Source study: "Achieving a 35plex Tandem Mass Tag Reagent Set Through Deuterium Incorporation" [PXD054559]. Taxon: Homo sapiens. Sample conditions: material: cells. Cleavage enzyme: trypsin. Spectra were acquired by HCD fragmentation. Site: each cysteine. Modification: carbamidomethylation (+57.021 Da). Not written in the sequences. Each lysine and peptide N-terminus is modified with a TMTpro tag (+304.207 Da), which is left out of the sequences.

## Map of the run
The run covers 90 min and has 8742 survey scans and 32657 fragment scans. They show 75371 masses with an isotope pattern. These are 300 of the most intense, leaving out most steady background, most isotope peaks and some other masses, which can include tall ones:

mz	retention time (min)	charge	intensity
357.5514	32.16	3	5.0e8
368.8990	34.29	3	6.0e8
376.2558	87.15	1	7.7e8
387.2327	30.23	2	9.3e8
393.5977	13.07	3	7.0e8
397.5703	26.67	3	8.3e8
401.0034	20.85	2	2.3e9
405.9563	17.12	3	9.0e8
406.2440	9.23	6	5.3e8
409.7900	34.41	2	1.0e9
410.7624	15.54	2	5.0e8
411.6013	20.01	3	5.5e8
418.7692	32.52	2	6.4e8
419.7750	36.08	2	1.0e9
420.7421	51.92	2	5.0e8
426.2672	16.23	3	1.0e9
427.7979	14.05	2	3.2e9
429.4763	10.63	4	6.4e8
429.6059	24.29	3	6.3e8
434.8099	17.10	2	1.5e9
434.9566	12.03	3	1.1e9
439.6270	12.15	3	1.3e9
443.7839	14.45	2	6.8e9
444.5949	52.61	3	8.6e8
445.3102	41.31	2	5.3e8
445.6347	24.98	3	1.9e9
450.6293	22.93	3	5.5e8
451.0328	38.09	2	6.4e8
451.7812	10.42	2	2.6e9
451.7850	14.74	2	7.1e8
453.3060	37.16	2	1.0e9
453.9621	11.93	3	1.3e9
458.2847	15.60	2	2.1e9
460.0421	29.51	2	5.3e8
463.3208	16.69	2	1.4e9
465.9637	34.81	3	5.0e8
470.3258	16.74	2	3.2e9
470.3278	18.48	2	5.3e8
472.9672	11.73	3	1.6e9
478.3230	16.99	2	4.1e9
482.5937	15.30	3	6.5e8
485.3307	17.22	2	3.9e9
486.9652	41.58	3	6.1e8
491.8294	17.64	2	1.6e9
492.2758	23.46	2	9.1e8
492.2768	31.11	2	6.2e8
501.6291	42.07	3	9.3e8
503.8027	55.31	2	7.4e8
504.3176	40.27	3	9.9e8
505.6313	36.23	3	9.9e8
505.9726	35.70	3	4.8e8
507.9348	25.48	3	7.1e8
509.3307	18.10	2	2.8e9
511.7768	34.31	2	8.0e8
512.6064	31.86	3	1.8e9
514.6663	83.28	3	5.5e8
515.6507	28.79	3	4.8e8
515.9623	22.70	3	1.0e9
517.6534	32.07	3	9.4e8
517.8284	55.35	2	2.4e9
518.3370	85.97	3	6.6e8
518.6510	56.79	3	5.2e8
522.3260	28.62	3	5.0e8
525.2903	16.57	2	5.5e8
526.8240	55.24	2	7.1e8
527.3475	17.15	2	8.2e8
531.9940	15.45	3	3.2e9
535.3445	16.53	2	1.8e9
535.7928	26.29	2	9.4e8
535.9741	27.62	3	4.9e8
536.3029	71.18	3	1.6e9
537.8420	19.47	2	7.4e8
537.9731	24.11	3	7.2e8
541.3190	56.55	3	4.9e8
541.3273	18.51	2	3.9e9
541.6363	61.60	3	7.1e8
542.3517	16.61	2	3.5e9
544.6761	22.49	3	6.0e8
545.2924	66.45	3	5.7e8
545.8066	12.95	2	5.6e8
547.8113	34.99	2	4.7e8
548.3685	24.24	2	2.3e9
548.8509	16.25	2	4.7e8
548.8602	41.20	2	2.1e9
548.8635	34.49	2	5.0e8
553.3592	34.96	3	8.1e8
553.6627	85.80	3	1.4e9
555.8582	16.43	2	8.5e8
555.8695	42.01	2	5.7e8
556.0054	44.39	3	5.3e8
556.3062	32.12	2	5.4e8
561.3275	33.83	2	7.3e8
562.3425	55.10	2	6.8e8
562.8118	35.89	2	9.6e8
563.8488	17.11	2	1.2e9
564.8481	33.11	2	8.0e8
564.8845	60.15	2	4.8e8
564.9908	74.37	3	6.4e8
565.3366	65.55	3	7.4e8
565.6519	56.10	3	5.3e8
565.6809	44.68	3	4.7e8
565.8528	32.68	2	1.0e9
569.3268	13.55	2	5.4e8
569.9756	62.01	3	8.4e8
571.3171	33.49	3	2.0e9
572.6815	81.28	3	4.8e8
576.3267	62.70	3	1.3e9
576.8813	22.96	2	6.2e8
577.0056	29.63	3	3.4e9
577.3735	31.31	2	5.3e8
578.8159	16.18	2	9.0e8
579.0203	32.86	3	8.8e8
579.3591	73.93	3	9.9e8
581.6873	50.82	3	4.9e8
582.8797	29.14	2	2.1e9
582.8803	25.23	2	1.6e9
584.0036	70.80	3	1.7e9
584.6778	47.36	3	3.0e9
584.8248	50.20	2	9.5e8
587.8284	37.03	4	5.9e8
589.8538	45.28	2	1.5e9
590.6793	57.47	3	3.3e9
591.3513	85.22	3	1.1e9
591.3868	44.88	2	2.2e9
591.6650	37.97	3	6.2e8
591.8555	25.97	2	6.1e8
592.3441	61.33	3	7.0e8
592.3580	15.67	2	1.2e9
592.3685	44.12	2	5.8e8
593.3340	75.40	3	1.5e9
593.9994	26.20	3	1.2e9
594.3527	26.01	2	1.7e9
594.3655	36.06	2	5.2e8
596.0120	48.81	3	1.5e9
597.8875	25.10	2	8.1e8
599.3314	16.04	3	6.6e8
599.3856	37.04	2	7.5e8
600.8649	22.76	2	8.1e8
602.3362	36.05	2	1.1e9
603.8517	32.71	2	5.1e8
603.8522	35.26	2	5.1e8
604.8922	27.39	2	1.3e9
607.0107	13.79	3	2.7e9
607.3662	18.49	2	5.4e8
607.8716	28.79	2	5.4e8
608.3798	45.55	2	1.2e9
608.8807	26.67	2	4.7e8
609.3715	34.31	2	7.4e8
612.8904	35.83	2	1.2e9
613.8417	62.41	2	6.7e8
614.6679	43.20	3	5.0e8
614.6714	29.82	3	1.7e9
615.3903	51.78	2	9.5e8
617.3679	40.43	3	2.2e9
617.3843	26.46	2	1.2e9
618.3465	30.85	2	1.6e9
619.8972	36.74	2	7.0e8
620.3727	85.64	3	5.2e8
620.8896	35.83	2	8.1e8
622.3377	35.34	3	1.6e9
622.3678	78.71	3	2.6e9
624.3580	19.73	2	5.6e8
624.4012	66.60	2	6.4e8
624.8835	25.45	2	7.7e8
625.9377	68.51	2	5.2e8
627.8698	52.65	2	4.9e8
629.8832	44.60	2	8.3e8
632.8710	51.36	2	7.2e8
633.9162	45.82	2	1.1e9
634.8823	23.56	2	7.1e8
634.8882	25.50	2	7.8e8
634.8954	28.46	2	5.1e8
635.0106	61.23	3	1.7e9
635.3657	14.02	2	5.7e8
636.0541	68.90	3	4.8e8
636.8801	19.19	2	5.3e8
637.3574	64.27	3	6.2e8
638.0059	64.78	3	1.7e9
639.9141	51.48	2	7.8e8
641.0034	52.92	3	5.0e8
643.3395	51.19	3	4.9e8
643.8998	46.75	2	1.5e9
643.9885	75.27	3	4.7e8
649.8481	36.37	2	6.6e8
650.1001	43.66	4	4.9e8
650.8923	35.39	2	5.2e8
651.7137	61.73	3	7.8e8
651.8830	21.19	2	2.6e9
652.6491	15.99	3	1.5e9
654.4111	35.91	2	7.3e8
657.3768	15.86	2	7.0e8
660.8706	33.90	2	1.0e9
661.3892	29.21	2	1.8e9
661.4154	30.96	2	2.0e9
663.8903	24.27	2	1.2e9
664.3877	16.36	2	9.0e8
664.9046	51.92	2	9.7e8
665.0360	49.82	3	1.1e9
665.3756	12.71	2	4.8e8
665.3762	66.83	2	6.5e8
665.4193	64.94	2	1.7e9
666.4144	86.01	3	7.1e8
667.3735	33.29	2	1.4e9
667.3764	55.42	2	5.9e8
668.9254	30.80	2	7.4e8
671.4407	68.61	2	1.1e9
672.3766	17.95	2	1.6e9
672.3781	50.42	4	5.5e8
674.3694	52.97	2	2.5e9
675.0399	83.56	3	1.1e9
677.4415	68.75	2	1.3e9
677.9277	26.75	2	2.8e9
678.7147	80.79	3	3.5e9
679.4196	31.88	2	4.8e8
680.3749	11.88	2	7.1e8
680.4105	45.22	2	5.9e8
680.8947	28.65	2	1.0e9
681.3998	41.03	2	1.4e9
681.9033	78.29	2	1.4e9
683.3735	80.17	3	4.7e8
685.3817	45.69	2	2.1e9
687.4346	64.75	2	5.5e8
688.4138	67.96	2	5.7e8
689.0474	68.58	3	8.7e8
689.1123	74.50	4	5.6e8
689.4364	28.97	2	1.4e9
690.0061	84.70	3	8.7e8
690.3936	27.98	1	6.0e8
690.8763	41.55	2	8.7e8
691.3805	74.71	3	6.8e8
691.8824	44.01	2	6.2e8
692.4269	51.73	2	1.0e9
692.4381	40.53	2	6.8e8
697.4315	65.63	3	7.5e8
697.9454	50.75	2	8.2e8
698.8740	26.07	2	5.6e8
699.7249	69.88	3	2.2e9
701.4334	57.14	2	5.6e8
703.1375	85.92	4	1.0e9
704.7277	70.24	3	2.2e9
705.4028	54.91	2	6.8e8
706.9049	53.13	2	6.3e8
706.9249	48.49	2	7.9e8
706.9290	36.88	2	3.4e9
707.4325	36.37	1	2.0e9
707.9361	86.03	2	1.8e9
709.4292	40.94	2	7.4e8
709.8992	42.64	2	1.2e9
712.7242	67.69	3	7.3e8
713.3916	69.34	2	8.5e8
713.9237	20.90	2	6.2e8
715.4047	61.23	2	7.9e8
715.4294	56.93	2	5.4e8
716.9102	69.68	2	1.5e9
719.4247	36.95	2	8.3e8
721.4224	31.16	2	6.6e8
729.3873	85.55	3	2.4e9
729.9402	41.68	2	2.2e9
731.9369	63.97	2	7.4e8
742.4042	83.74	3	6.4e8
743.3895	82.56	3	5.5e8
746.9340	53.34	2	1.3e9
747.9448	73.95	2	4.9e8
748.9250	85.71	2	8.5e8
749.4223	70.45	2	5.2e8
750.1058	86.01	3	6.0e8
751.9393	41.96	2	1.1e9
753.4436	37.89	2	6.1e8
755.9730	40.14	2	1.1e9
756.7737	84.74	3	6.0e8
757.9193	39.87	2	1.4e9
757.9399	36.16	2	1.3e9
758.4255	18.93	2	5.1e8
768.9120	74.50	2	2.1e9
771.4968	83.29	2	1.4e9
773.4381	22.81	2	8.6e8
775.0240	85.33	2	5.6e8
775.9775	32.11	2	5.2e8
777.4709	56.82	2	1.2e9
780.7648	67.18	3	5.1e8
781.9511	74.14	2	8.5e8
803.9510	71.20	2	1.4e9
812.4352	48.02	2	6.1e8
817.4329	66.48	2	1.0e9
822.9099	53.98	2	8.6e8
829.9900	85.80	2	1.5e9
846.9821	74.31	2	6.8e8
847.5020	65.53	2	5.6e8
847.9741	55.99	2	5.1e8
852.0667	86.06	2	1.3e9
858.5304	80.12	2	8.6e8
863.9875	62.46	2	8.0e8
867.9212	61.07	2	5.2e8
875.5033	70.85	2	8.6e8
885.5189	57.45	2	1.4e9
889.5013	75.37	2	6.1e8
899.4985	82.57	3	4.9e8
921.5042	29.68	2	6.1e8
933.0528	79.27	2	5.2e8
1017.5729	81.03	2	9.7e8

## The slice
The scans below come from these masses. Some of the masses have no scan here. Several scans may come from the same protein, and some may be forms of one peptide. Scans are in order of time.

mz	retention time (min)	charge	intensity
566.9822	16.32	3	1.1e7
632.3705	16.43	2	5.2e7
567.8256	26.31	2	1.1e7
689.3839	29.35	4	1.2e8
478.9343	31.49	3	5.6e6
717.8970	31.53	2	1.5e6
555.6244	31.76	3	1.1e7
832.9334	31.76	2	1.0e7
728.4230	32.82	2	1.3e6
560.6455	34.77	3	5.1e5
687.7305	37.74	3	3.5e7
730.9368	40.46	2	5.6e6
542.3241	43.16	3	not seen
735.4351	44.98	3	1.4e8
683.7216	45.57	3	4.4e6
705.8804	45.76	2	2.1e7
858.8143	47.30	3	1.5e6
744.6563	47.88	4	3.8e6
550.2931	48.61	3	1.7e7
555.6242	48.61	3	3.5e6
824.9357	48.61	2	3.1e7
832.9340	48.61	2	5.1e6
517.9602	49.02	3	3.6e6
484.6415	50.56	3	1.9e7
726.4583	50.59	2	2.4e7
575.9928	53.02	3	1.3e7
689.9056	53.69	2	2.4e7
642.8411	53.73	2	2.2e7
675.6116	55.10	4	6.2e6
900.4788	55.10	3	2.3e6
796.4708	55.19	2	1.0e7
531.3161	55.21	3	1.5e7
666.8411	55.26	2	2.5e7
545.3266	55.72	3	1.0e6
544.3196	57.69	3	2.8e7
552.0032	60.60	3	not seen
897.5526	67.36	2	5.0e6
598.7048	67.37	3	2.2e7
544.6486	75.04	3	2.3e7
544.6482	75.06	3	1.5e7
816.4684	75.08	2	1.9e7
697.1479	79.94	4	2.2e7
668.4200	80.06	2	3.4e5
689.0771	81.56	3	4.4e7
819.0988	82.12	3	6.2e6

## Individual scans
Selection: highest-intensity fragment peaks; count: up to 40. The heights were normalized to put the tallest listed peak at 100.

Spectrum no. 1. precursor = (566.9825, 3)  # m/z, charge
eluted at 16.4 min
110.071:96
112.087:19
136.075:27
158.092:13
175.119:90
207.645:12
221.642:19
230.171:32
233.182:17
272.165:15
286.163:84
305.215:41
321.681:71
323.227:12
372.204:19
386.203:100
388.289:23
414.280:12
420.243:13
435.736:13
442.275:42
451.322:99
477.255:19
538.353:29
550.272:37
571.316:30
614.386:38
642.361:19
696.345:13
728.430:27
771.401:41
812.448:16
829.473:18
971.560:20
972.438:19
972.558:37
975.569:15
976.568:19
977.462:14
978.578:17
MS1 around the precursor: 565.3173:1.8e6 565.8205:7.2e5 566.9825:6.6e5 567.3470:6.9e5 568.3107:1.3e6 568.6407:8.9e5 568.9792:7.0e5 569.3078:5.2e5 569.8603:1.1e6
Marked peaks: 386.203 = b4++; 451.322 = y1; 110.071 = imm(H); 286.163 = b2++; 321.681 = b3++; 442.275 = b1; 305.215 = intact tag; 771.401 = b4; 614.386 = y2; 571.316 = b2; 728.430 = y3; 136.075 = imm(Y); 642.361 = b3; 477.255 = b6-H2O++; 221.642 = b1++; 829.473 = y4; 812.448 = y4-NH3; 435.736 = b5++; 414.280 = a1
Possible identities: {"HEAEVTNYK": "99%"}

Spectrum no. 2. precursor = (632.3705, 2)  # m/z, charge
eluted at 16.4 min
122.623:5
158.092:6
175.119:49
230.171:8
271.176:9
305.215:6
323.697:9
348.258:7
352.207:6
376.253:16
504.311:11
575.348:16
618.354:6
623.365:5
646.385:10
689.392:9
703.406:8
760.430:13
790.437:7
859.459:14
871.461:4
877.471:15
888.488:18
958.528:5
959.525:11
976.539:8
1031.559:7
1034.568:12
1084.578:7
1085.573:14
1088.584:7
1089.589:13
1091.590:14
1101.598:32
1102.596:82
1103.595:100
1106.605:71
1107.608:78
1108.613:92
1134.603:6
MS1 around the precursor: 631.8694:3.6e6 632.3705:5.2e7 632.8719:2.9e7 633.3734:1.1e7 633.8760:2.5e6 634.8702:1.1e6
Marked peaks: 175.119 = y1; 888.488 = y9; 376.253 = b1; 575.348 = b3; 877.471 = b7; 859.459 = b7-H2O; 760.430 = y8; 504.311 = b2; 646.385 = b4; 271.176 = y2-NH3; 689.392 = y7; 976.539 = b8; 703.406 = b5; 348.258 = a1; 790.437 = b6; 158.092 = y1-NH3; 618.354 = y6; 305.215 = intact tag; 958.528 = b8-H2O; 623.365 = p-H2O++; 871.461 = y9-NH3
Possible identities: {"AQAAGSSVLR": "99%"}

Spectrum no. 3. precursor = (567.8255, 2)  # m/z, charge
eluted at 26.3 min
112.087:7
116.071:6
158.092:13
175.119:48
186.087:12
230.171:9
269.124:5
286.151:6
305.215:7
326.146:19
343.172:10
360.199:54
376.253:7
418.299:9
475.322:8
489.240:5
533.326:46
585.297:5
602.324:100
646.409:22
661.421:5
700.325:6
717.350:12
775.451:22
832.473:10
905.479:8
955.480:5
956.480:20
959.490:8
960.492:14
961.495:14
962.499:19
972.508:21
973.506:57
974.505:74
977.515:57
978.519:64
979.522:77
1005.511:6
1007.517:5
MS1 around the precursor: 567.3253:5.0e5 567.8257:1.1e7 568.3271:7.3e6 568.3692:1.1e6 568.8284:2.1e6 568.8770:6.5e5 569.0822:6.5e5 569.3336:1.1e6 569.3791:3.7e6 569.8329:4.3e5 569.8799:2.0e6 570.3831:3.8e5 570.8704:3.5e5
Marked peaks: 602.324 = y5; 360.199 = y3; 175.119 = y1; 533.326 = b2; 646.409 = b3; 775.451 = b4; 158.092 = y1-NH3; 717.350 = y6; 186.087 = internal-GQ; 832.473 = b5; 343.172 = y3-NH3; 418.299 = b1; 112.087 = imm(R-NH3); 305.215 = intact tag; 700.325 = y6-NH3; 286.151 = y2-NH3; 489.240 = y4; 585.297 = y5-NH3
Possible identities: {"LDLEGQR": "99%"}

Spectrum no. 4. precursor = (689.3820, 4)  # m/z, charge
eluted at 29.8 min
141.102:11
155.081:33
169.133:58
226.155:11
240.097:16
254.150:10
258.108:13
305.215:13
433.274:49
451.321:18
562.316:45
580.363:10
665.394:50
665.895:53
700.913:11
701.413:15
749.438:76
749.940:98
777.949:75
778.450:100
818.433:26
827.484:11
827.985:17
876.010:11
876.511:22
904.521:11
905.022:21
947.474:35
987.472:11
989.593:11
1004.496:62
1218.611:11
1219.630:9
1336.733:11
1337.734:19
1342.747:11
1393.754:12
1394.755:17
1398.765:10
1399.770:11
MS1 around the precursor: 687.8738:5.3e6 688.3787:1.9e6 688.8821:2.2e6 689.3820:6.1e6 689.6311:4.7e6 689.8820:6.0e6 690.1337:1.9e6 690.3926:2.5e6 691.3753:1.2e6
Marked peaks: 778.450 = y12++ iso1; 749.940 = y11++ iso1; 749.438 = y11++; 777.949 = y12++; 1004.496 = b6; 665.895 = y9++ iso1; 665.394 = y9++; 433.274 = b1; 562.316 = b2; 947.474 = b5; 155.081 = internal-GP; 818.433 = b4; 876.511 = y14++ iso1; 905.022 = y15++ iso1; 451.321 = y1; 827.985 = y13++ iso1; 240.097 = internal-EQ-H2O; 701.413 = y10++ iso1; 305.215 = intact tag; 258.108 = internal-EQ; 700.913 = y10++; 827.484 = y13++; 987.472 = b6-NH3; 904.521 = y15++; 876.010 = y14++; 989.593 = y6; 580.363 = y2; 254.150 = internal-GPV
Possible identities: {"QEQQEGPVGPAPSRPALQEK": "99%"}

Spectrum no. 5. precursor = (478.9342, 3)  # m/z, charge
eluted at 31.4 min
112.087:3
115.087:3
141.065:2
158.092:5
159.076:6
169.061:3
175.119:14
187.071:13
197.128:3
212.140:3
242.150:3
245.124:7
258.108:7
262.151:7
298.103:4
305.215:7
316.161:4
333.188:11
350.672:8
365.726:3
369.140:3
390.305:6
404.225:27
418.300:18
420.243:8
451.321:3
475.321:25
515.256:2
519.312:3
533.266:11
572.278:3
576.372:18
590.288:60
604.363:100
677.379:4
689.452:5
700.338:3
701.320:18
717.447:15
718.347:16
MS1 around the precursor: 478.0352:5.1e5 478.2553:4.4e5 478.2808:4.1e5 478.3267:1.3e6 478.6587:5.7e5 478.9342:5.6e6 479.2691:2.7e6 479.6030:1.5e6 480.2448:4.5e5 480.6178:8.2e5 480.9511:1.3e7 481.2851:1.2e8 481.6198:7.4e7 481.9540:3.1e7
Marked peaks: 604.363 = b3; 590.288 = y6; 404.225 = y4; 475.321 = b2; 418.300 = b1; 576.372 = a3; 701.320 = y7-NH3; 718.347 = y7; 717.447 = b4; 175.119 = y1; 187.071 = internal-GE; 333.188 = y3; 533.266 = y5; 350.672 = y7-H2O++; 305.215 = intact tag; 245.124 = y2-NH3; 258.108 = internal-GEA; 262.151 = y2; 159.076 = internal-AS; 390.305 = a1; 689.452 = a4; 158.092 = y1-NH3; 316.161 = y3-NH3; 572.278 = y6-H2O; 700.338 = y7-H2O; 242.150 = internal-LQ; 169.061 = internal-GE-H2O; 112.087 = imm(R-NH3); 515.256 = y5-H2O; 141.065 = internal-AS-H2O
Possible identities: {"LGELQGEAASR": "99%"}

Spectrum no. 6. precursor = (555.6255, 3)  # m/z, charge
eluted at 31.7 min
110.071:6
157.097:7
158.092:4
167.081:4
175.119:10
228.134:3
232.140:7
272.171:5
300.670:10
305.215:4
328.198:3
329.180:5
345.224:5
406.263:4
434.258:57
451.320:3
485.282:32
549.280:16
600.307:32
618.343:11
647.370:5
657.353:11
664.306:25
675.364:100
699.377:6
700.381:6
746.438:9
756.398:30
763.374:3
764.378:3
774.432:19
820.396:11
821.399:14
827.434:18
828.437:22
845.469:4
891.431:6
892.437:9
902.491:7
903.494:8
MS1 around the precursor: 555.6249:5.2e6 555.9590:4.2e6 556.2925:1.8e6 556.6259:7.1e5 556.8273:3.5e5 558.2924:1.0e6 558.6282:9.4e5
Marked peaks: 675.364 = b4; 434.258 = b1; 600.307 = y6-CH4SO; 485.282 = y5-CH4SO; 756.398 = y8-CH4SO; 664.306 = y6; 774.432 = b5; 827.434 = y9-CH4SO; 549.280 = y5; 820.396 = y8; 618.343 = b3; 657.353 = b4-H2O; 175.119 = y1; 746.438 = a5; 903.494 = b7 iso1; 902.491 = b7; 157.097 = internal-GV; 232.140 = y2; 699.377 = y7-CH4SO; 891.431 = y9; 345.224 = y3; 647.370 = a4; 305.215 = intact tag; 845.469 = b6; 406.263 = a1; 158.092 = y1-NH3; 328.198 = y3-NH3; 228.134 = internal-GVA; 763.374 = y7
Possible identities: {"EPSGVAGVDGM(+15.99)LGR": "99%"}

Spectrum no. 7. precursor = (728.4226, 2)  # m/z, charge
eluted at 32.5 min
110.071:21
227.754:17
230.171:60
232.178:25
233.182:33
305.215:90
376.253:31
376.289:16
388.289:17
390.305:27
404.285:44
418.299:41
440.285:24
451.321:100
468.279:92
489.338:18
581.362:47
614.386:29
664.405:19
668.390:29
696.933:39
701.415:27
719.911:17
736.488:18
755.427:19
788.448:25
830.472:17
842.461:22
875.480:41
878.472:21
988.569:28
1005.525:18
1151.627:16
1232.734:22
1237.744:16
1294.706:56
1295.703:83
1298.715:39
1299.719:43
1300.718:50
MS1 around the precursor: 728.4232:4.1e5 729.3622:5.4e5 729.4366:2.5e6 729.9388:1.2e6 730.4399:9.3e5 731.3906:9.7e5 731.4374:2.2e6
Marked peaks: 451.321 = y1; 468.279 = b1; 305.215 = intact tag; 581.362 = b2; 875.480 = y5; 668.390 = b3; 614.386 = y2; 988.569 = y6; 701.415 = y3; 788.448 = y4; 440.285 = a1; 842.461 = b5; 755.427 = b4; 1005.525 = b6; 719.911 = p-NH3++
Possible identities: {"YISSSYK": "99%"}

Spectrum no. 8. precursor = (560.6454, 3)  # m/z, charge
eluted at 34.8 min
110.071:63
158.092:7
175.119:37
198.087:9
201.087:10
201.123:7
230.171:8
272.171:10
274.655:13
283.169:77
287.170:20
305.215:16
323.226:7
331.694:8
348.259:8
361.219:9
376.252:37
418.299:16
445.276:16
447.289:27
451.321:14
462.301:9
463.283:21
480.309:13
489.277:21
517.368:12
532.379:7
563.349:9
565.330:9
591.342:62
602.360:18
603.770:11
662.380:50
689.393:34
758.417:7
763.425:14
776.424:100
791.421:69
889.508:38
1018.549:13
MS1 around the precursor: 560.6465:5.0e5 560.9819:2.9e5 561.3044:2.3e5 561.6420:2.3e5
Marked peaks: 776.424 = y7; 791.421 = b5; 591.342 = b3; 662.380 = b4; 889.508 = y8; 175.119 = y1; 376.252 = b1; 689.393 = y6; 463.283 = b2; 489.277 = y4; 602.360 = y5; 305.215 = intact tag; 445.276 = b2-H2O; 763.425 = a5; 1018.549 = y9; 201.087 = internal-AE; 563.349 = a3; 361.219 = y3; 348.259 = a1; 158.092 = y1-NH3; 201.123 = internal-IS; 758.417 = y7-H2O
Possible identities: {"ASQAEISSLQSVR": "99%"}

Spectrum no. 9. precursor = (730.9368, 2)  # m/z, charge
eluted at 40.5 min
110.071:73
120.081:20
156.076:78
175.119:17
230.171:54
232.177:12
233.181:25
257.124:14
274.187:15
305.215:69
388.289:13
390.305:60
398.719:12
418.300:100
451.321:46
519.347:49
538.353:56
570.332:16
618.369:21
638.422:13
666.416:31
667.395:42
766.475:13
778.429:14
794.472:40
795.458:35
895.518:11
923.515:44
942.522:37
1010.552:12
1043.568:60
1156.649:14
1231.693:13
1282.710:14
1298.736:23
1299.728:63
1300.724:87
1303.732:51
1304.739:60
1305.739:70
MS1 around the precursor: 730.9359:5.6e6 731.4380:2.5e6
Marked peaks: 418.300 = b1; 305.215 = intact tag; 1043.568 = y6; 390.305 = a1; 538.353 = y2; 519.347 = b2; 451.321 = y1; 923.515 = b5; 667.395 = y3; 794.472 = b4; 942.522 = y5; 795.458 = y4; 666.416 = b3; 120.081 = imm(F); 778.429 = y4-NH3; 638.422 = a3; 766.475 = a4; 1010.552 = b6; 895.518 = a5
Possible identities: {"ITFQESK": "99%"}

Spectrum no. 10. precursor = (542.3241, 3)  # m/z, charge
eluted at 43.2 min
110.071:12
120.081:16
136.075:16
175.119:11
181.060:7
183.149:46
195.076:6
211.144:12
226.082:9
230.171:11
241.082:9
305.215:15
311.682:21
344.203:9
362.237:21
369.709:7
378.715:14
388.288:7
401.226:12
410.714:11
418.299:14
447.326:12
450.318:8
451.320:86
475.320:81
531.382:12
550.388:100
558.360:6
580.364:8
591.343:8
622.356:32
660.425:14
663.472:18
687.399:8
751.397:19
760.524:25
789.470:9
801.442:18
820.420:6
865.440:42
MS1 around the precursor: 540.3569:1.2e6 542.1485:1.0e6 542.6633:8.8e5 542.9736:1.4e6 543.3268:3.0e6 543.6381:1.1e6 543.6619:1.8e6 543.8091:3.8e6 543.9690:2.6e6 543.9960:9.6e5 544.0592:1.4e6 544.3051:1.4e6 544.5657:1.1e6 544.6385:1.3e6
Marked peaks: 550.388 = y2; 451.320 = y1; 475.320 = b2; 183.149 = internal-PI-CO; 865.440 = b5; 622.356 = b3; 760.524 = y4; 362.237 = b1; 751.397 = b4; 663.472 = y3; 801.442 = b5-CH4SO; 305.215 = intact tag; 211.144 = internal-PI; 447.326 = a2; 687.399 = b4-CH4SO; 558.360 = b3-CH4SO
Possible identities: {"GIM(+15.99)ENPIVK": "99%"}

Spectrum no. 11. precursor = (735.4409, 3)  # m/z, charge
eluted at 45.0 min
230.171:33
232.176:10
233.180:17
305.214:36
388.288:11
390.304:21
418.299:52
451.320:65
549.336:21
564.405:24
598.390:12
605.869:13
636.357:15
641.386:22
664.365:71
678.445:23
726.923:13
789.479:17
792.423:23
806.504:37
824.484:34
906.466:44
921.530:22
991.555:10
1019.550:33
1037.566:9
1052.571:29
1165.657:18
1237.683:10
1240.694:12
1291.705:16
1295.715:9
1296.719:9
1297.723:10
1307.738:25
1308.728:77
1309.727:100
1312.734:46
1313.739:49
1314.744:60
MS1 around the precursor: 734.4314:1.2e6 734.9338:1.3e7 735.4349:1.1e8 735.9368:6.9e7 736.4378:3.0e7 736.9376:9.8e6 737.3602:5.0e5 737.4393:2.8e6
Marked peaks: 451.320 = y1; 305.214 = intact tag; 824.484 = y4; 641.386 = b7++; 605.869 = b6++; 598.390 = y2
Possible identities: {"KVESTGAVPEFK": "90%"}

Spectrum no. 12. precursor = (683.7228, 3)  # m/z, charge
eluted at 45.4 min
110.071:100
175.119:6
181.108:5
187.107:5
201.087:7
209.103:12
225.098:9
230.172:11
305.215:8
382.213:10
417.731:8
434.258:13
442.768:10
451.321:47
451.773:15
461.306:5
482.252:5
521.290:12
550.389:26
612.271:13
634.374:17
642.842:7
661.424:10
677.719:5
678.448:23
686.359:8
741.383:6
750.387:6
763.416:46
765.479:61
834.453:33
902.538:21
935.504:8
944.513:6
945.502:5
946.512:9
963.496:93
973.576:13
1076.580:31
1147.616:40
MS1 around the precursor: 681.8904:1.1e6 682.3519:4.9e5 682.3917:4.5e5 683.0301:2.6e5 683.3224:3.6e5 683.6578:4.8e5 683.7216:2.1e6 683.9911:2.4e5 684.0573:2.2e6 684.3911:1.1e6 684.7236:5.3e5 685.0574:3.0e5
Marked peaks: 110.071 = imm(H); 963.496 = b6; 765.479 = y4; 451.321 = y1; 763.416 = b4; 1147.616 = b8; 834.453 = b5; 1076.580 = b7; 550.389 = y2; 678.448 = y3; 902.538 = y5; 634.374 = b3; 451.773 = y5++; 973.576 = y6; 434.258 = b1; 521.290 = b2; 209.103 = internal-AH; 442.768 = y5-H2O++; 661.424 = y3-NH3; 225.098 = internal-HS; 935.504 = a6; 686.359 = b10++; 305.215 = intact tag; 201.087 = internal-EA; 642.842 = b9++; 741.383 = b11-H2O++; 750.387 = b11++; 677.719 = p-H2O+++; 181.108 = internal-AH-CO
Possible identities: {"ESLEAEIAHSQVK": "99%"}

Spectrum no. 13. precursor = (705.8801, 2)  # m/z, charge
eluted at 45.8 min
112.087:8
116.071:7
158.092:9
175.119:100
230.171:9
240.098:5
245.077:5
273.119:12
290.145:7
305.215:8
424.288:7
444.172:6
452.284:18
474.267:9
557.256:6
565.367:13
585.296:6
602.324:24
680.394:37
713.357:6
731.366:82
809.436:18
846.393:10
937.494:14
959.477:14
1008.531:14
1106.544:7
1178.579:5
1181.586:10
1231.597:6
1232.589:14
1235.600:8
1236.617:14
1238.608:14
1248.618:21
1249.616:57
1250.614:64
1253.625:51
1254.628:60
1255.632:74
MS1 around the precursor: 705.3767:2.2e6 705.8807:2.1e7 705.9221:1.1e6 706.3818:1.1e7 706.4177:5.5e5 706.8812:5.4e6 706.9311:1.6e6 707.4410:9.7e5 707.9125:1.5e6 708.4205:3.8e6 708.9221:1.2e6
Marked peaks: 175.119 = y1; 731.366 = y6; 680.394 = b3; 602.324 = y5; 452.284 = b1; 809.436 = b4; 959.477 = y8; 937.494 = b5; 1008.531 = b6; 565.367 = b2; 273.119 = y2-NH3; 846.393 = y7; 158.092 = y1-NH3; 474.267 = y4; 112.087 = imm(R-NH3); 305.215 = intact tag; 290.145 = y2; 424.288 = a1; 713.357 = y6-H2O; 585.296 = y5-NH3; 444.172 = internal-DEQA; 245.077 = internal-DE
Possible identities: {"FLDEQAIDR": "99%"}

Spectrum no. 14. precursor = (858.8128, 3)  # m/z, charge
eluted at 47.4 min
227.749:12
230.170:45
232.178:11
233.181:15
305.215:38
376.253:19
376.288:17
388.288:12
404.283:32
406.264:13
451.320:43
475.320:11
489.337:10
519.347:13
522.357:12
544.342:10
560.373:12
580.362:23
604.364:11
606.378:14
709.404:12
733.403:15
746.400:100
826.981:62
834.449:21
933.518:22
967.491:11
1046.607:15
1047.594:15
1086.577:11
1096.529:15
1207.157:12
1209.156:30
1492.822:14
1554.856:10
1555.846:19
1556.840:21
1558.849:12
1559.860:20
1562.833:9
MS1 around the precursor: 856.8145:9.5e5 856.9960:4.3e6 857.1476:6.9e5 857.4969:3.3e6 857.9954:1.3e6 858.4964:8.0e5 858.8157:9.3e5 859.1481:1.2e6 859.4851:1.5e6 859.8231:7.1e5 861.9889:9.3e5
Marked peaks: 451.320 = y1; 305.215 = intact tag; 404.283 = b1; 580.362 = y2; 933.518 = b6; 834.449 = b5; 376.288 = a1; 1096.529 = y6; 1046.607 = b7; 733.403 = b4; 709.404 = y3; 604.364 = b3; 475.320 = b2; 967.491 = y5
Possible identities: {"VAEETVIKEEEEEK": "99%"}

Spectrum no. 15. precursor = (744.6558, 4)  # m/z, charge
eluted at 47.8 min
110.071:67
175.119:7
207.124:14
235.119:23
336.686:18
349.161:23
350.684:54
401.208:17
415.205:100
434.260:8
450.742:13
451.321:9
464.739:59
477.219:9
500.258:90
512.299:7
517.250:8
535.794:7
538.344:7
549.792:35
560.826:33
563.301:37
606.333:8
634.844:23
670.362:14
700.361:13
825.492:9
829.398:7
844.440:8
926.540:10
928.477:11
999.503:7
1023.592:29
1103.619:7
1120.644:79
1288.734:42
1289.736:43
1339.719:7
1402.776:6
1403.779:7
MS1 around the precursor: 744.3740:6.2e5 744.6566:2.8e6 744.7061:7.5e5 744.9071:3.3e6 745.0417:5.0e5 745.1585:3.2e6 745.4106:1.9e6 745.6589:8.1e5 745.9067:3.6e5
Marked peaks: 415.205 = b4++; 500.258 = b6++; 1120.644 = y10; 110.071 = imm(H); 464.739 = b5++; 350.684 = b3++; 1289.736 = y12 iso1; 1288.734 = y12; 563.301 = b2; 549.792 = b7++; 560.826 = y10++; 1023.592 = y9; 235.119 = internal-PH; 634.844 = b9++; 349.161 = internal-PHN; 207.124 = internal-PH-CO; 670.362 = b10++; 700.361 = b3; 928.477 = b5; 926.540 = y8; 825.492 = y7; 434.260 = b1; 844.440 = b13++; 606.333 = b8++; 517.250 = internal-PHNPA; 1103.619 = y10-NH3; 829.398 = b4; 175.119 = y1; 512.299 = y9++; 1339.719 = b10; 538.344 = y4; 999.503 = b6; 1403.779 = y13 iso1; 1402.776 = y13
Possible identities: {"EEHEVAVLGAPHNPAPPTSTVIHIR": "99%"}

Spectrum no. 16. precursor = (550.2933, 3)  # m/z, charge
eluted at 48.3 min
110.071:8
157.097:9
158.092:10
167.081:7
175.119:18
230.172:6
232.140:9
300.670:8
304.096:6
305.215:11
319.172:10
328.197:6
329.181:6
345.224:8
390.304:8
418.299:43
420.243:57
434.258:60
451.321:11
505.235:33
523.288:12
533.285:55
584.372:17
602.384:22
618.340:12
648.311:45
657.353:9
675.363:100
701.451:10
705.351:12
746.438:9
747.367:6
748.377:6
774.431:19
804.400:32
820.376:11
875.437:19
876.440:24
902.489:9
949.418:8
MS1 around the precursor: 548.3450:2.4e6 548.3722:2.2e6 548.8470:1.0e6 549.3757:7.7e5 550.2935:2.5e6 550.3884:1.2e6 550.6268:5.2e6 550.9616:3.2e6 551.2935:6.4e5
Against scan 6, this peptide measures about 16.00 Da lighter. The peaks in common include scan 6's b1, b3, b4, b5, b7, y1, y2 and y3. Moved by the same mass: scan 6's y5 to 533.285, y6 to 648.311, y8 to 804.400, y9 to 875.437.
Marked peaks: 675.363 = b4; 434.258 = b1; 533.285 = y5; 648.311 = y6; 804.400 = y8; 774.431 = b5; 875.437 = y9; 175.119 = y1; 618.340 = b3; 305.215 = intact tag; 158.092 = y1-NH3; 746.438 = a5; 232.140 = y2; 657.353 = b4-H2O; 902.489 = b7; 157.097 = internal-GV; 345.224 = y3; 304.096 = internal-DGM; 328.197 = y3-NH3
Possible identities: {"EPSGVAGVDGMLGR": "99%"}

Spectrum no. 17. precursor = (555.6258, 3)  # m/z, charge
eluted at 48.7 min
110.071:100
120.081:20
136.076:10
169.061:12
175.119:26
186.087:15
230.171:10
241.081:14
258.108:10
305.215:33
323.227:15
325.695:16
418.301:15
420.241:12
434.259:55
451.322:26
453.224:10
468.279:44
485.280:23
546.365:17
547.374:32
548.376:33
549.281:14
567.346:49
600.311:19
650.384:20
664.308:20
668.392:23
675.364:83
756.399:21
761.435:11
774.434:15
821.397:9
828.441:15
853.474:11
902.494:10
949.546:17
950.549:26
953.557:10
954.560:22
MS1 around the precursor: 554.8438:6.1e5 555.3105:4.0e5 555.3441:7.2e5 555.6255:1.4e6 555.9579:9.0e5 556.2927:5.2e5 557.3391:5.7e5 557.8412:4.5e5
Same precursor as scan 6, but 17 min later. Recurring here: that scan's b1, b4, b5, b7, y1, y5 and y6.
Marked peaks: 675.364 = b4; 434.259 = b1; 305.215 = intact tag; 175.119 = y1; 485.280 = y5-CH4SO; 756.399 = y8-CH4SO; 664.308 = y6; 600.311 = y6-CH4SO; 774.434 = b5; 549.281 = y5; 902.494 = b7
Possible identities: {"EPSGVAGVDGM(+15.99)LGR": "99%"}

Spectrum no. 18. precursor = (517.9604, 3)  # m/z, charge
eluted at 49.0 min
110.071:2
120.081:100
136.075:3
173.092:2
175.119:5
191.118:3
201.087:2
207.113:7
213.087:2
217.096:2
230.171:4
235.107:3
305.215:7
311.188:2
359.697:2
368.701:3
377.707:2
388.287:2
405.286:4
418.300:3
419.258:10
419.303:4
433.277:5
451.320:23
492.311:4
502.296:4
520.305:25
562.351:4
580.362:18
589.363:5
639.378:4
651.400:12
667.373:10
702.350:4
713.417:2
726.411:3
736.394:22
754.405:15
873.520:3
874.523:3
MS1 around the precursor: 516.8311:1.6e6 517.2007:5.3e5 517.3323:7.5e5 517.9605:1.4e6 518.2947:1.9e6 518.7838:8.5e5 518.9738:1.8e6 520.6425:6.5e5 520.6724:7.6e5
Marked peaks: 120.081 = imm(F); 520.305 = b2; 451.320 = y1; 736.394 = b4-H2O; 580.362 = y2; 754.405 = b4; 651.400 = y3; 419.258 = b1; 667.373 = b3; 207.113 = internal-FS-CO; 305.215 = intact tag; 492.311 = a2; 562.351 = y2-H2O; 502.296 = b2-H2O; 639.378 = a3; 235.107 = internal-FS; 726.411 = a4; 173.092 = internal-AE-CO; 217.096 = internal-FS-H2O; 201.087 = internal-AE
Possible identities: {"NTFSFAEK": "99%"}

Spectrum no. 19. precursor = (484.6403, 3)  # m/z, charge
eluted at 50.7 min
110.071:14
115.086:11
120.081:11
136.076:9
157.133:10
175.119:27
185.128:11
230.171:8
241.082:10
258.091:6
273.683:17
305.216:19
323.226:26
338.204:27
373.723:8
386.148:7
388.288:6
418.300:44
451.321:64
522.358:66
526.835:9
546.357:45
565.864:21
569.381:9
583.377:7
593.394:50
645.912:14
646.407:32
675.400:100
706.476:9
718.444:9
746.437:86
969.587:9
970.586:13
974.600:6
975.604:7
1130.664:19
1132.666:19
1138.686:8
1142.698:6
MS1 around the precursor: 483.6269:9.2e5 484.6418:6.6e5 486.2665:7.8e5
Marked peaks: 675.400 = b3; 746.437 = b4; 522.358 = y2; 451.321 = y1; 593.394 = y3; 546.357 = b2; 418.300 = b1; 305.216 = intact tag; 185.128 = internal-AL; 157.133 = internal-AL-CO; 718.444 = a4; 706.476 = y4
Possible identities: {"LQEALAAK": "99%"}

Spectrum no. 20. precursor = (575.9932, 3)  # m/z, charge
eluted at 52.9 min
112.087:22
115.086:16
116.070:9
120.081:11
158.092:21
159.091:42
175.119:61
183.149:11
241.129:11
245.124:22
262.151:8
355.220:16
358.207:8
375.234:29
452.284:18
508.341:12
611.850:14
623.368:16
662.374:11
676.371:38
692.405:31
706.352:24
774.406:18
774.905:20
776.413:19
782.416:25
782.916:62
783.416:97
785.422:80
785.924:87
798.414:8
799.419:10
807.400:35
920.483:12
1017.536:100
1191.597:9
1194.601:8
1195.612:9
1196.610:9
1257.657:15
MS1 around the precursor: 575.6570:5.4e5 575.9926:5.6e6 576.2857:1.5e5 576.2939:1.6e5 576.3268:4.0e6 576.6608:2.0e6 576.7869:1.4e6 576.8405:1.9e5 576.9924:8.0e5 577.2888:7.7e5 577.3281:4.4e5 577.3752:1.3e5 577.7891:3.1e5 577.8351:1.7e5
Marked peaks: 1017.536 = y9; 175.119 = y1; 676.371 = b9++; 807.400 = y7; 692.405 = b3-NH3; 375.234 = y3; 706.352 = y6; 245.124 = y2-NH3; 112.087 = imm(R-NH3); 158.092 = y1-NH3; 452.284 = b1; 355.220 = b3++; 1257.657 = y11-NH3; 611.850 = b8++; 920.483 = y8; 120.081 = imm(F); 358.207 = y3-NH3; 262.151 = y2
Possible identities: {"FTRPLTMAELSR": "99%"}

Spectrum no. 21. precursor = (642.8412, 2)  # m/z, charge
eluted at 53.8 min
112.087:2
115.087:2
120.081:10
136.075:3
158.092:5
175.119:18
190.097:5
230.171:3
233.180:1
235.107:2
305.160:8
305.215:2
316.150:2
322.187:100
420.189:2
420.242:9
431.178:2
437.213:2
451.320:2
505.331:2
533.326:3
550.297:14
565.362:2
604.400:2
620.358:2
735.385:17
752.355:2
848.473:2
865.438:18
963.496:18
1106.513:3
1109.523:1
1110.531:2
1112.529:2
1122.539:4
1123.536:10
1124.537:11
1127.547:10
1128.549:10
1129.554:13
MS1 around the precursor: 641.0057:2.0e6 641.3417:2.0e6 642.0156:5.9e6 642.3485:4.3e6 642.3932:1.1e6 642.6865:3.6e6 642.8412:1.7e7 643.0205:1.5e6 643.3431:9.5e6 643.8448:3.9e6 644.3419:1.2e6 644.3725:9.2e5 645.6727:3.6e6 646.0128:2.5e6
Marked peaks: 322.187 = y2; 865.438 = y7; 963.496 = b6; 175.119 = y1; 735.385 = b4; 550.297 = y4; 120.081 = imm(F); 420.242 = b1; 305.160 = y2-NH3; 158.092 = y1-NH3; 533.326 = b2; 620.358 = b3; 848.473 = b5; 505.331 = a2; 112.087 = imm(R-NH3); 420.189 = y3-NH3; 305.215 = intact tag; 437.213 = y3; 431.178 = internal-SDLD; 316.150 = internal-LSD; 752.355 = y6
Possible identities: {"DLSDLDFR": "99%"}

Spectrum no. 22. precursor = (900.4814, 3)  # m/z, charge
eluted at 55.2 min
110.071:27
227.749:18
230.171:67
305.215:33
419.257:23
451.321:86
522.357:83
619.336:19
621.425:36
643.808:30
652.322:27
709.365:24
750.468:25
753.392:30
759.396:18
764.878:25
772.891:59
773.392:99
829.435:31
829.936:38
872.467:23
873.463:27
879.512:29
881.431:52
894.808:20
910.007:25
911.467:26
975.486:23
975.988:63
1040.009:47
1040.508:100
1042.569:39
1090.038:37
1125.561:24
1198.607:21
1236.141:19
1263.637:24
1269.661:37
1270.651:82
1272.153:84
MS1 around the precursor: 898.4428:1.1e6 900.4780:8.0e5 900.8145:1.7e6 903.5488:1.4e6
Marked peaks: 1040.508 = b14++ iso1; 773.392 = b10++ iso1; 451.321 = y1; 522.357 = y2; 772.891 = b10++; 881.431 = b5; 1040.009 = b14++; 1042.569 = y6; 829.936 = b11++ iso1; 621.425 = y3; 305.215 = intact tag; 829.435 = b11++; 643.808 = b8-NH3++; 879.512 = y5; 110.071 = imm(H); 652.322 = b8++; 910.007 = y12++; 750.468 = y4; 975.486 = b13++; 419.257 = b1; 894.808 = p-NH3+++; 619.336 = b3
Possible identities: {"NAEFDRHEIQIYEEVAK": "99%"}

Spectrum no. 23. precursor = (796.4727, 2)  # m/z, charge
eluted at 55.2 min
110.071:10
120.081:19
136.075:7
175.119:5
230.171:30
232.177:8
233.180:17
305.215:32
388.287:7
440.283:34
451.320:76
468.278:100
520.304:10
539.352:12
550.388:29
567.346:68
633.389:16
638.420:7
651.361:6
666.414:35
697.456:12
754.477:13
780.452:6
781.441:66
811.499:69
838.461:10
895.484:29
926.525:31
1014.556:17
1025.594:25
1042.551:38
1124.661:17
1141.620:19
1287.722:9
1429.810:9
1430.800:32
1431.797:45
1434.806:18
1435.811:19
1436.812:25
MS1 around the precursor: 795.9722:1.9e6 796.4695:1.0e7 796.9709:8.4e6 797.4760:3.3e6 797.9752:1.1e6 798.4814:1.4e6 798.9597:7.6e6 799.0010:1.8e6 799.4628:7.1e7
Marked peaks: 468.278 = b1; 451.320 = y1; 811.499 = y5; 567.346 = b2; 781.441 = b4; 1042.551 = b7; 666.414 = b3; 440.283 = a1; 305.215 = intact tag; 926.525 = y6; 895.484 = b6; 550.388 = y2; 1025.594 = y7; 120.081 = imm(F); 1141.620 = b8; 1014.556 = a7; 1124.661 = y8; 754.477 = y4; 539.352 = a2; 697.456 = y3; 838.461 = b5; 638.420 = a3; 136.075 = imm(Y)
Possible identities: {"YVVDGGFVK": "99%"}

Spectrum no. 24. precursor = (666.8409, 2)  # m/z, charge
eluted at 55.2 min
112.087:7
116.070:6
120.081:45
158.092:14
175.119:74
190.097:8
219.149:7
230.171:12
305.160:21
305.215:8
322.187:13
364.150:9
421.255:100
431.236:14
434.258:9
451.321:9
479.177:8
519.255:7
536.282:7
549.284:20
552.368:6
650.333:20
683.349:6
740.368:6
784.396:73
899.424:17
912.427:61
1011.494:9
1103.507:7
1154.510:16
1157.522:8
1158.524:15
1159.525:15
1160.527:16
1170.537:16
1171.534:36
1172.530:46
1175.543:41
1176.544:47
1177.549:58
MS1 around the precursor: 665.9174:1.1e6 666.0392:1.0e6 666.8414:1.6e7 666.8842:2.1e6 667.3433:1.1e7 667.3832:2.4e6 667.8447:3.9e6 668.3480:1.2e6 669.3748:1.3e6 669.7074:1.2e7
Marked peaks: 421.255 = y3; 175.119 = y1; 784.396 = y6; 912.427 = b5; 120.081 = imm(F); 305.160 = y2-NH3; 549.284 = b2; 650.333 = b3; 899.424 = y7; 158.092 = y1-NH3; 322.187 = y2; 434.258 = b1; 1011.494 = b6; 364.150 = internal-DTF; 305.215 = intact tag; 479.177 = internal-DTFD; 536.282 = y4; 519.255 = y4-NH3; 112.087 = imm(R-NH3); 683.349 = y5
Possible identities: {"EDTFDVFR": "99%"}

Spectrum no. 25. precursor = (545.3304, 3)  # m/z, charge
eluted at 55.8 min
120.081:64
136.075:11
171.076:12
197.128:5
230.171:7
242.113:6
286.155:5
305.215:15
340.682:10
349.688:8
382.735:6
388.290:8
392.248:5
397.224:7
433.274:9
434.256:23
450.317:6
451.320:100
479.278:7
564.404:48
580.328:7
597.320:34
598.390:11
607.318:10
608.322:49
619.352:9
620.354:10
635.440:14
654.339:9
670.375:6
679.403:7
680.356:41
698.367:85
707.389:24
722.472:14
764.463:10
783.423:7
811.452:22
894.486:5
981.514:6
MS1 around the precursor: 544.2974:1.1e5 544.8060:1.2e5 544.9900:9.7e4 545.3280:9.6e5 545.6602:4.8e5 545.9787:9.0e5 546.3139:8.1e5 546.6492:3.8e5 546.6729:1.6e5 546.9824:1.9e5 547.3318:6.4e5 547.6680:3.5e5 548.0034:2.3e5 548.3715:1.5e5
Marked peaks: 451.320 = y1; 698.367 = b3; 564.404 = y2; 680.356 = b3-H2O; 597.320 = b2; 434.256 = b1; 811.452 = b4; 305.215 = intact tag; 635.440 = y3; 722.472 = y4; 136.075 = imm(Y); 981.514 = b6-H2O; 670.375 = a3; 894.486 = b5-H2O
Possible identities: {"EYTLTSALK": "90%"}

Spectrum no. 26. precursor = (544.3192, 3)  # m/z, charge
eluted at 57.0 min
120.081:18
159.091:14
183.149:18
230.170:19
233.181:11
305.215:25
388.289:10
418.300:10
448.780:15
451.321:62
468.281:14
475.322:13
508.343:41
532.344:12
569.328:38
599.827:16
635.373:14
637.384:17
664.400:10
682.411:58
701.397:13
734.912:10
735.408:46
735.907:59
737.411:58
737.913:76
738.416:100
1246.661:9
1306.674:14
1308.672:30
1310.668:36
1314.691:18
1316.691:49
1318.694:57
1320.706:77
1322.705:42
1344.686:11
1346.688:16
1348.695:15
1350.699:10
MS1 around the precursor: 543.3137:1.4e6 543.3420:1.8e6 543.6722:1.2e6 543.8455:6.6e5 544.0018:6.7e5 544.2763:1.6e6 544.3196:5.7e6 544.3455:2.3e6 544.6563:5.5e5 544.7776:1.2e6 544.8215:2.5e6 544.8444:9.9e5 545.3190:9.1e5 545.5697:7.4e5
Marked peaks: none made
Possible identities: no confident match

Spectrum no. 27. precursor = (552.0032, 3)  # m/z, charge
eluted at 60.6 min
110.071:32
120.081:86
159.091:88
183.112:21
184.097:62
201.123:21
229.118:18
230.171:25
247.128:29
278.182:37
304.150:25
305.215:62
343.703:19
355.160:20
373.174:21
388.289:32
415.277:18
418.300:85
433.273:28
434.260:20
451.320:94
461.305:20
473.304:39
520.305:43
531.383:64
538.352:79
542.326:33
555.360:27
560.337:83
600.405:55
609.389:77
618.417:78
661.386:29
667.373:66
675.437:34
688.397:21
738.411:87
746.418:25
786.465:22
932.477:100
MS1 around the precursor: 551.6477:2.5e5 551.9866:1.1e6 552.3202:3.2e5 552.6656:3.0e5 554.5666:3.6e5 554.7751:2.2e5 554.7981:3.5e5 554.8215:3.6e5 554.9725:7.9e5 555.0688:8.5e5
Marked peaks: 418.300 = b1; 305.215 = intact tag; 278.182 = b2++; 110.071 = imm(H); 555.360 = b2; 343.703 = b3++
Possible identities: {"LHMLLQTAVPAR": "30%", "RIQERESK": "10%", "something else": "60%"}
Different peptides fit this precursor.

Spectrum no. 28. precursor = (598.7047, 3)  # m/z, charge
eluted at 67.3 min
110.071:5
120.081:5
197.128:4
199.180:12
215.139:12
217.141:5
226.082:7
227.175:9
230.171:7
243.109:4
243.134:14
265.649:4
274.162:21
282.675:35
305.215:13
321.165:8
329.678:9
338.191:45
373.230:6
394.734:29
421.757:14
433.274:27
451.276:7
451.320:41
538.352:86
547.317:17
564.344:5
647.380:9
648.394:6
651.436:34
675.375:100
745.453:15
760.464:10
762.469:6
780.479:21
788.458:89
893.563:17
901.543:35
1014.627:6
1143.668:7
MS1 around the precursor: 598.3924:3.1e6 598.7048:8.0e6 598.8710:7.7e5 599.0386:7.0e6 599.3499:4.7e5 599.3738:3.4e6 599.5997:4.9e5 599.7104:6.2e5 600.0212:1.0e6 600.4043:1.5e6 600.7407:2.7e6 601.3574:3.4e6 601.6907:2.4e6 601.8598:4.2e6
Marked peaks: 675.375 = b3; 788.458 = b4; 538.352 = y2; 451.320 = y1; 901.543 = b5; 651.436 = y3; 433.274 = b1; 780.479 = y4; 893.563 = y5; 547.317 = b2; 243.134 = internal-LE; 305.215 = intact tag; 215.139 = internal-LE-CO; 199.180 = internal-LI-CO; 760.464 = a4; 647.380 = a3; 227.175 = internal-LI; 1143.668 = b7; 762.469 = y4-H2O; 1014.627 = b6; 243.109 = internal-NQ
Possible identities: {"QNQLILEISK": "99%"}

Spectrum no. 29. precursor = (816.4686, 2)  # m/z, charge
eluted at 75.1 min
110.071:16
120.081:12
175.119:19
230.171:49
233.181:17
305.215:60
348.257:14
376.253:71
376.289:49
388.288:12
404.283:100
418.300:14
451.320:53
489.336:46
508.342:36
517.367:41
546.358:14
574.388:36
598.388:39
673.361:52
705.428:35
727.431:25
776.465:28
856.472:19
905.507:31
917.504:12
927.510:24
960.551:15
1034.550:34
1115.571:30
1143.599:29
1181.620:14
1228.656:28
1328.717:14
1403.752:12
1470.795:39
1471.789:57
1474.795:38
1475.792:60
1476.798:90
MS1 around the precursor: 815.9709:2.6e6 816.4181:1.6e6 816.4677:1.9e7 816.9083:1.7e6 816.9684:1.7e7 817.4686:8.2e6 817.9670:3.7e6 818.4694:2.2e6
Marked peaks: 404.283 = b1; 305.215 = intact tag; 451.320 = y1; 376.289 = a1; 517.367 = b2; 598.388 = y2; 574.388 = b3; 705.428 = b4; 1034.550 = b7; 905.507 = b6; 1115.571 = y7; 776.465 = b5; 1228.656 = y8; 727.431 = y3; 927.510 = y5; 856.472 = y4; 1181.620 = b8; 120.081 = imm(F)
Possible identities: {"VLGMAEEFK": "99%"}

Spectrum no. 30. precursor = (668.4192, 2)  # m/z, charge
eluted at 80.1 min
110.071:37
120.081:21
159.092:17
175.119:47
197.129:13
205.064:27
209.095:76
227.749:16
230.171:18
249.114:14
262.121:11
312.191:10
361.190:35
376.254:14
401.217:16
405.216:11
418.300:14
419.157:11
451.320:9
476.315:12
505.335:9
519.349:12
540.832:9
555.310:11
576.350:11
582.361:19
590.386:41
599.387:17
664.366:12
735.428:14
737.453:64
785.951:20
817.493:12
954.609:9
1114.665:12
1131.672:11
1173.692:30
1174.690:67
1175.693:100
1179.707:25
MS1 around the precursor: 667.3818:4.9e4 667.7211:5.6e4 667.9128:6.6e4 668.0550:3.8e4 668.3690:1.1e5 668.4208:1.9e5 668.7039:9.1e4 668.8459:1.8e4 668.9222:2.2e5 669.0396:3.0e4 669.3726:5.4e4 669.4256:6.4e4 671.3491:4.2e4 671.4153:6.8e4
Marked peaks: 737.453 = b4; 175.119 = y1; 590.386 = b3; 120.081 = imm(F); 582.361 = y5-NH3; 599.387 = y5; 519.349 = b2; 817.493 = y7; 312.191 = internal-PLT
Possible identities: {"TLAFPLTIR": "55%", "something else": "45%"}

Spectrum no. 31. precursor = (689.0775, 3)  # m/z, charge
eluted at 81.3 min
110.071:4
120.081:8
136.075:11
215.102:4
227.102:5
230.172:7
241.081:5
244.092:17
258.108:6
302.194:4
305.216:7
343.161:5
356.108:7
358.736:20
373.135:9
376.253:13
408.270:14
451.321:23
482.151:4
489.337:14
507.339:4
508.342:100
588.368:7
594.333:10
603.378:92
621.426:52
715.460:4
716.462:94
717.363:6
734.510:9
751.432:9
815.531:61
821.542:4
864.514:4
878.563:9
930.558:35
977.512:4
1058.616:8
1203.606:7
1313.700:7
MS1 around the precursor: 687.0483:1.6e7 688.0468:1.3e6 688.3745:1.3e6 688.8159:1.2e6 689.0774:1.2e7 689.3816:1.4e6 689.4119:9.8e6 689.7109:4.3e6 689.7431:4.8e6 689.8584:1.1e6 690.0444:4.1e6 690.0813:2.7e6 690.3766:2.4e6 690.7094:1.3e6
Marked peaks: 508.342 = y2; 716.462 = b4; 603.378 = b3; 815.531 = b5; 621.426 = y3; 930.558 = b6; 451.321 = y1; 244.092 = internal-DQ; 489.337 = b2; 376.253 = b1; 734.510 = y4; 878.563 = y6; 373.135 = internal-DQE; 1058.616 = b7; 1313.700 = b10-H2O; 305.216 = intact tag; 258.108 = internal-QE; 343.161 = internal-VDQ; 215.102 = internal-VD; 821.542 = y5
Possible identities: {"ALNIVDQEGSLLGK": "99%"}

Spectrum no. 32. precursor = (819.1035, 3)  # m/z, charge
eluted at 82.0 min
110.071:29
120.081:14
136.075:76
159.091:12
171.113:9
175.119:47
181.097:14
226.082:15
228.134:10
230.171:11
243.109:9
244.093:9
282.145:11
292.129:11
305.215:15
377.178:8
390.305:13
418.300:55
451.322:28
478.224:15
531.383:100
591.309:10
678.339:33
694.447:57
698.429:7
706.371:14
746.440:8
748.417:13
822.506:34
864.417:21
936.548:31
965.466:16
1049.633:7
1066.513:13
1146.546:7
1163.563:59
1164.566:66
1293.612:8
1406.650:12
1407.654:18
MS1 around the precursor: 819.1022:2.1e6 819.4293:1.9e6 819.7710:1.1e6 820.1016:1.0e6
Marked peaks: 531.383 = b2; 136.075 = imm(Y); 1164.566 = y10 iso1; 1163.563 = y10; 694.447 = b3; 418.300 = b1; 175.119 = y1; 822.506 = b4; 678.339 = y6; 936.548 = b5; 864.417 = y7; 1407.654 = y12 iso1; 965.466 = y8; 305.215 = intact tag; 226.082 = internal-NE-H2O; 478.224 = y4; 390.305 = a1; 1066.513 = y9; 159.091 = imm(W); 1406.650 = y12; 292.129 = internal-YQ; 228.134 = internal-NL; 591.309 = y5; 243.109 = internal-QN; 244.093 = internal-NE; 377.178 = y3; 1146.546 = y10-NH3; 1049.633 = b6
Possible identities: {"ILYQNLNEPTTWSLTSDR": "90%"}

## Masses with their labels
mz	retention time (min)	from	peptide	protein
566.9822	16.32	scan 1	HEAEVTNYK	AKAP9
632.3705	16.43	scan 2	AQAAGSSVLR	KTI12
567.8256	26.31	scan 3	LDLEGQR	AKAP9
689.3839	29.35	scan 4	QEQQEGPVGPAPSRPALQEK	DDX54
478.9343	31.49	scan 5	LGELQGEAASR	GOLGA3
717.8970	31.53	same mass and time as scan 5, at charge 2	LGELQGEAASR	GOLGA3
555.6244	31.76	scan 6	EPSGVAGVDGM(+15.99)LGR	DDX54
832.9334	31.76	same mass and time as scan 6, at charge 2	EPSGVAGVDGM(+15.99)LGR	DDX54
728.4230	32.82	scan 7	YISSSYK	DDX54
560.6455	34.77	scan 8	ASQAEISSLQSVR	GOLGA3
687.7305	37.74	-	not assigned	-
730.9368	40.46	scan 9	ITFQESK	NIT2
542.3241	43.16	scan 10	GIM(+15.99)ENPIVK	PALS2
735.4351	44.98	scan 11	KVESTGAVPEFK	HSDL2
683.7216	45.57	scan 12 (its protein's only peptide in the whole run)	ESLEAEIAHSQVK	IFT74 (rests on one peptide)
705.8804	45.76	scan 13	FLDEQAIDR	AKAP9
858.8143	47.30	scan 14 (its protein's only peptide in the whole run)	VAEETVIKEEEEEK	GABPB2 (rests on one peptide)
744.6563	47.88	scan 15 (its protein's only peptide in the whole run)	EEHEVAVLGAPHNPAPPTSTVIHIR	IFITM3 (rests on one peptide)
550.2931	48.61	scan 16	EPSGVAGVDGMLGR	DDX54
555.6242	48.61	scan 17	EPSGVAGVDGM(+15.99)LGR	DDX54
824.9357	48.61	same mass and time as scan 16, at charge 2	EPSGVAGVDGMLGR	DDX54
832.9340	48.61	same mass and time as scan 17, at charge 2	EPSGVAGVDGM(+15.99)LGR	DDX54
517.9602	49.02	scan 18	NTFSFAEK	AKAP9
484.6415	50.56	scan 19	LQEALAAK	GOLGA3
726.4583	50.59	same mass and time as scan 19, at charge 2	LQEALAAK	GOLGA3
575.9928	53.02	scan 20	FTRPLTMAELSR	KTI12
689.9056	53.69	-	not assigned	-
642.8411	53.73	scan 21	DLSDLDFR	RBM6
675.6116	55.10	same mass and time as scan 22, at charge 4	NAEFDRHEIQIYEEVAK	PALS2
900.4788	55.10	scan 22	NAEFDRHEIQIYEEVAK	PALS2
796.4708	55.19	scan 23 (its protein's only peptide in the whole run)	YVVDGGFVK	DHX40 (rests on one peptide)
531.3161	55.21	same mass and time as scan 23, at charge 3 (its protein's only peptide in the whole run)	YVVDGGFVK	DHX40 (rests on one peptide)
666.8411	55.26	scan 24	EDTFDVFR	SUGP2
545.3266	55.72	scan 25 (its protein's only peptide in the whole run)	EYTLTSALK	AMMECR1L (or a close relative) (rests on one peptide)
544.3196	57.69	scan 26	not assigned	-
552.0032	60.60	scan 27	LHMLLQTAVPAR (only a guess)	NBEAL2, if the peptide is right
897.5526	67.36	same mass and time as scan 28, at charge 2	QNQLILEISK	AKAP9
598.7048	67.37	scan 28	QNQLILEISK	AKAP9
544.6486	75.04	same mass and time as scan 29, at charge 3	VLGMAEEFK	HSDL2
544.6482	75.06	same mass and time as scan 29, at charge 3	VLGMAEEFK	HSDL2
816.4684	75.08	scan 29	VLGMAEEFK	HSDL2
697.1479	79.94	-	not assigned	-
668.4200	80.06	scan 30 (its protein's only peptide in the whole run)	TLAFPLTIR (uncertain)	PROCR, if the peptide is right (rests on one peptide)
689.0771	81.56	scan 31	ALNIVDQEGSLLGK	SUGP2
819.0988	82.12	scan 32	ILYQNLNEPTTWSLTSDR	AKAP9

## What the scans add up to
- Scans 1, 3, 13, 18, 28 and 32: 6 peptides of A-kinase anchor protein 9 (AKAP9, Q99996). These scans cover residues 589-597, 692-701, 848-855, 2068-2076, 3429-3435 and 3459-3476 of its 3907 residues.
- Scans 2 and 20: 2 peptides of Protein KTI12 homolog (KTI12, Q96EK9). These scans cover residues 144-153 and 309-320 of its 354 residues.
- Scans 4, 6, 7, 16 and 17: 3 peptides of ATP-dependent RNA helicase DDX54 (DDX54, Q8TDD1). These scans cover residues 469-482, 612-631 and 758-764 of its 881 residues.
- Scans 5, 8 and 19: 3 peptides of Golgin subfamily A member 3 (GOLGA3, Q08378). These scans cover residues 563-575, 754-764 and 1010-1017 of its 1498 residues.
- Scans 10 and 22: 2 peptides of Protein PALS2 (PALS2, Q9NZW5). These scans cover residues 27-35 and 316-332 of its 540 residues.
- Scans 11 and 29: 2 peptides of Hydroxysteroid dehydrogenase-like protein 2 (HSDL2, Q6YN16). These scans cover residues 179-187 and 284-295 of its 418 residues.
- Scans 24 and 31: 2 peptides of SURP and G-patch domain-containing protein 2 (SUGP2, Q8IX01). These scans cover residues 215-228 and 1061-1068 of its 1082 residues.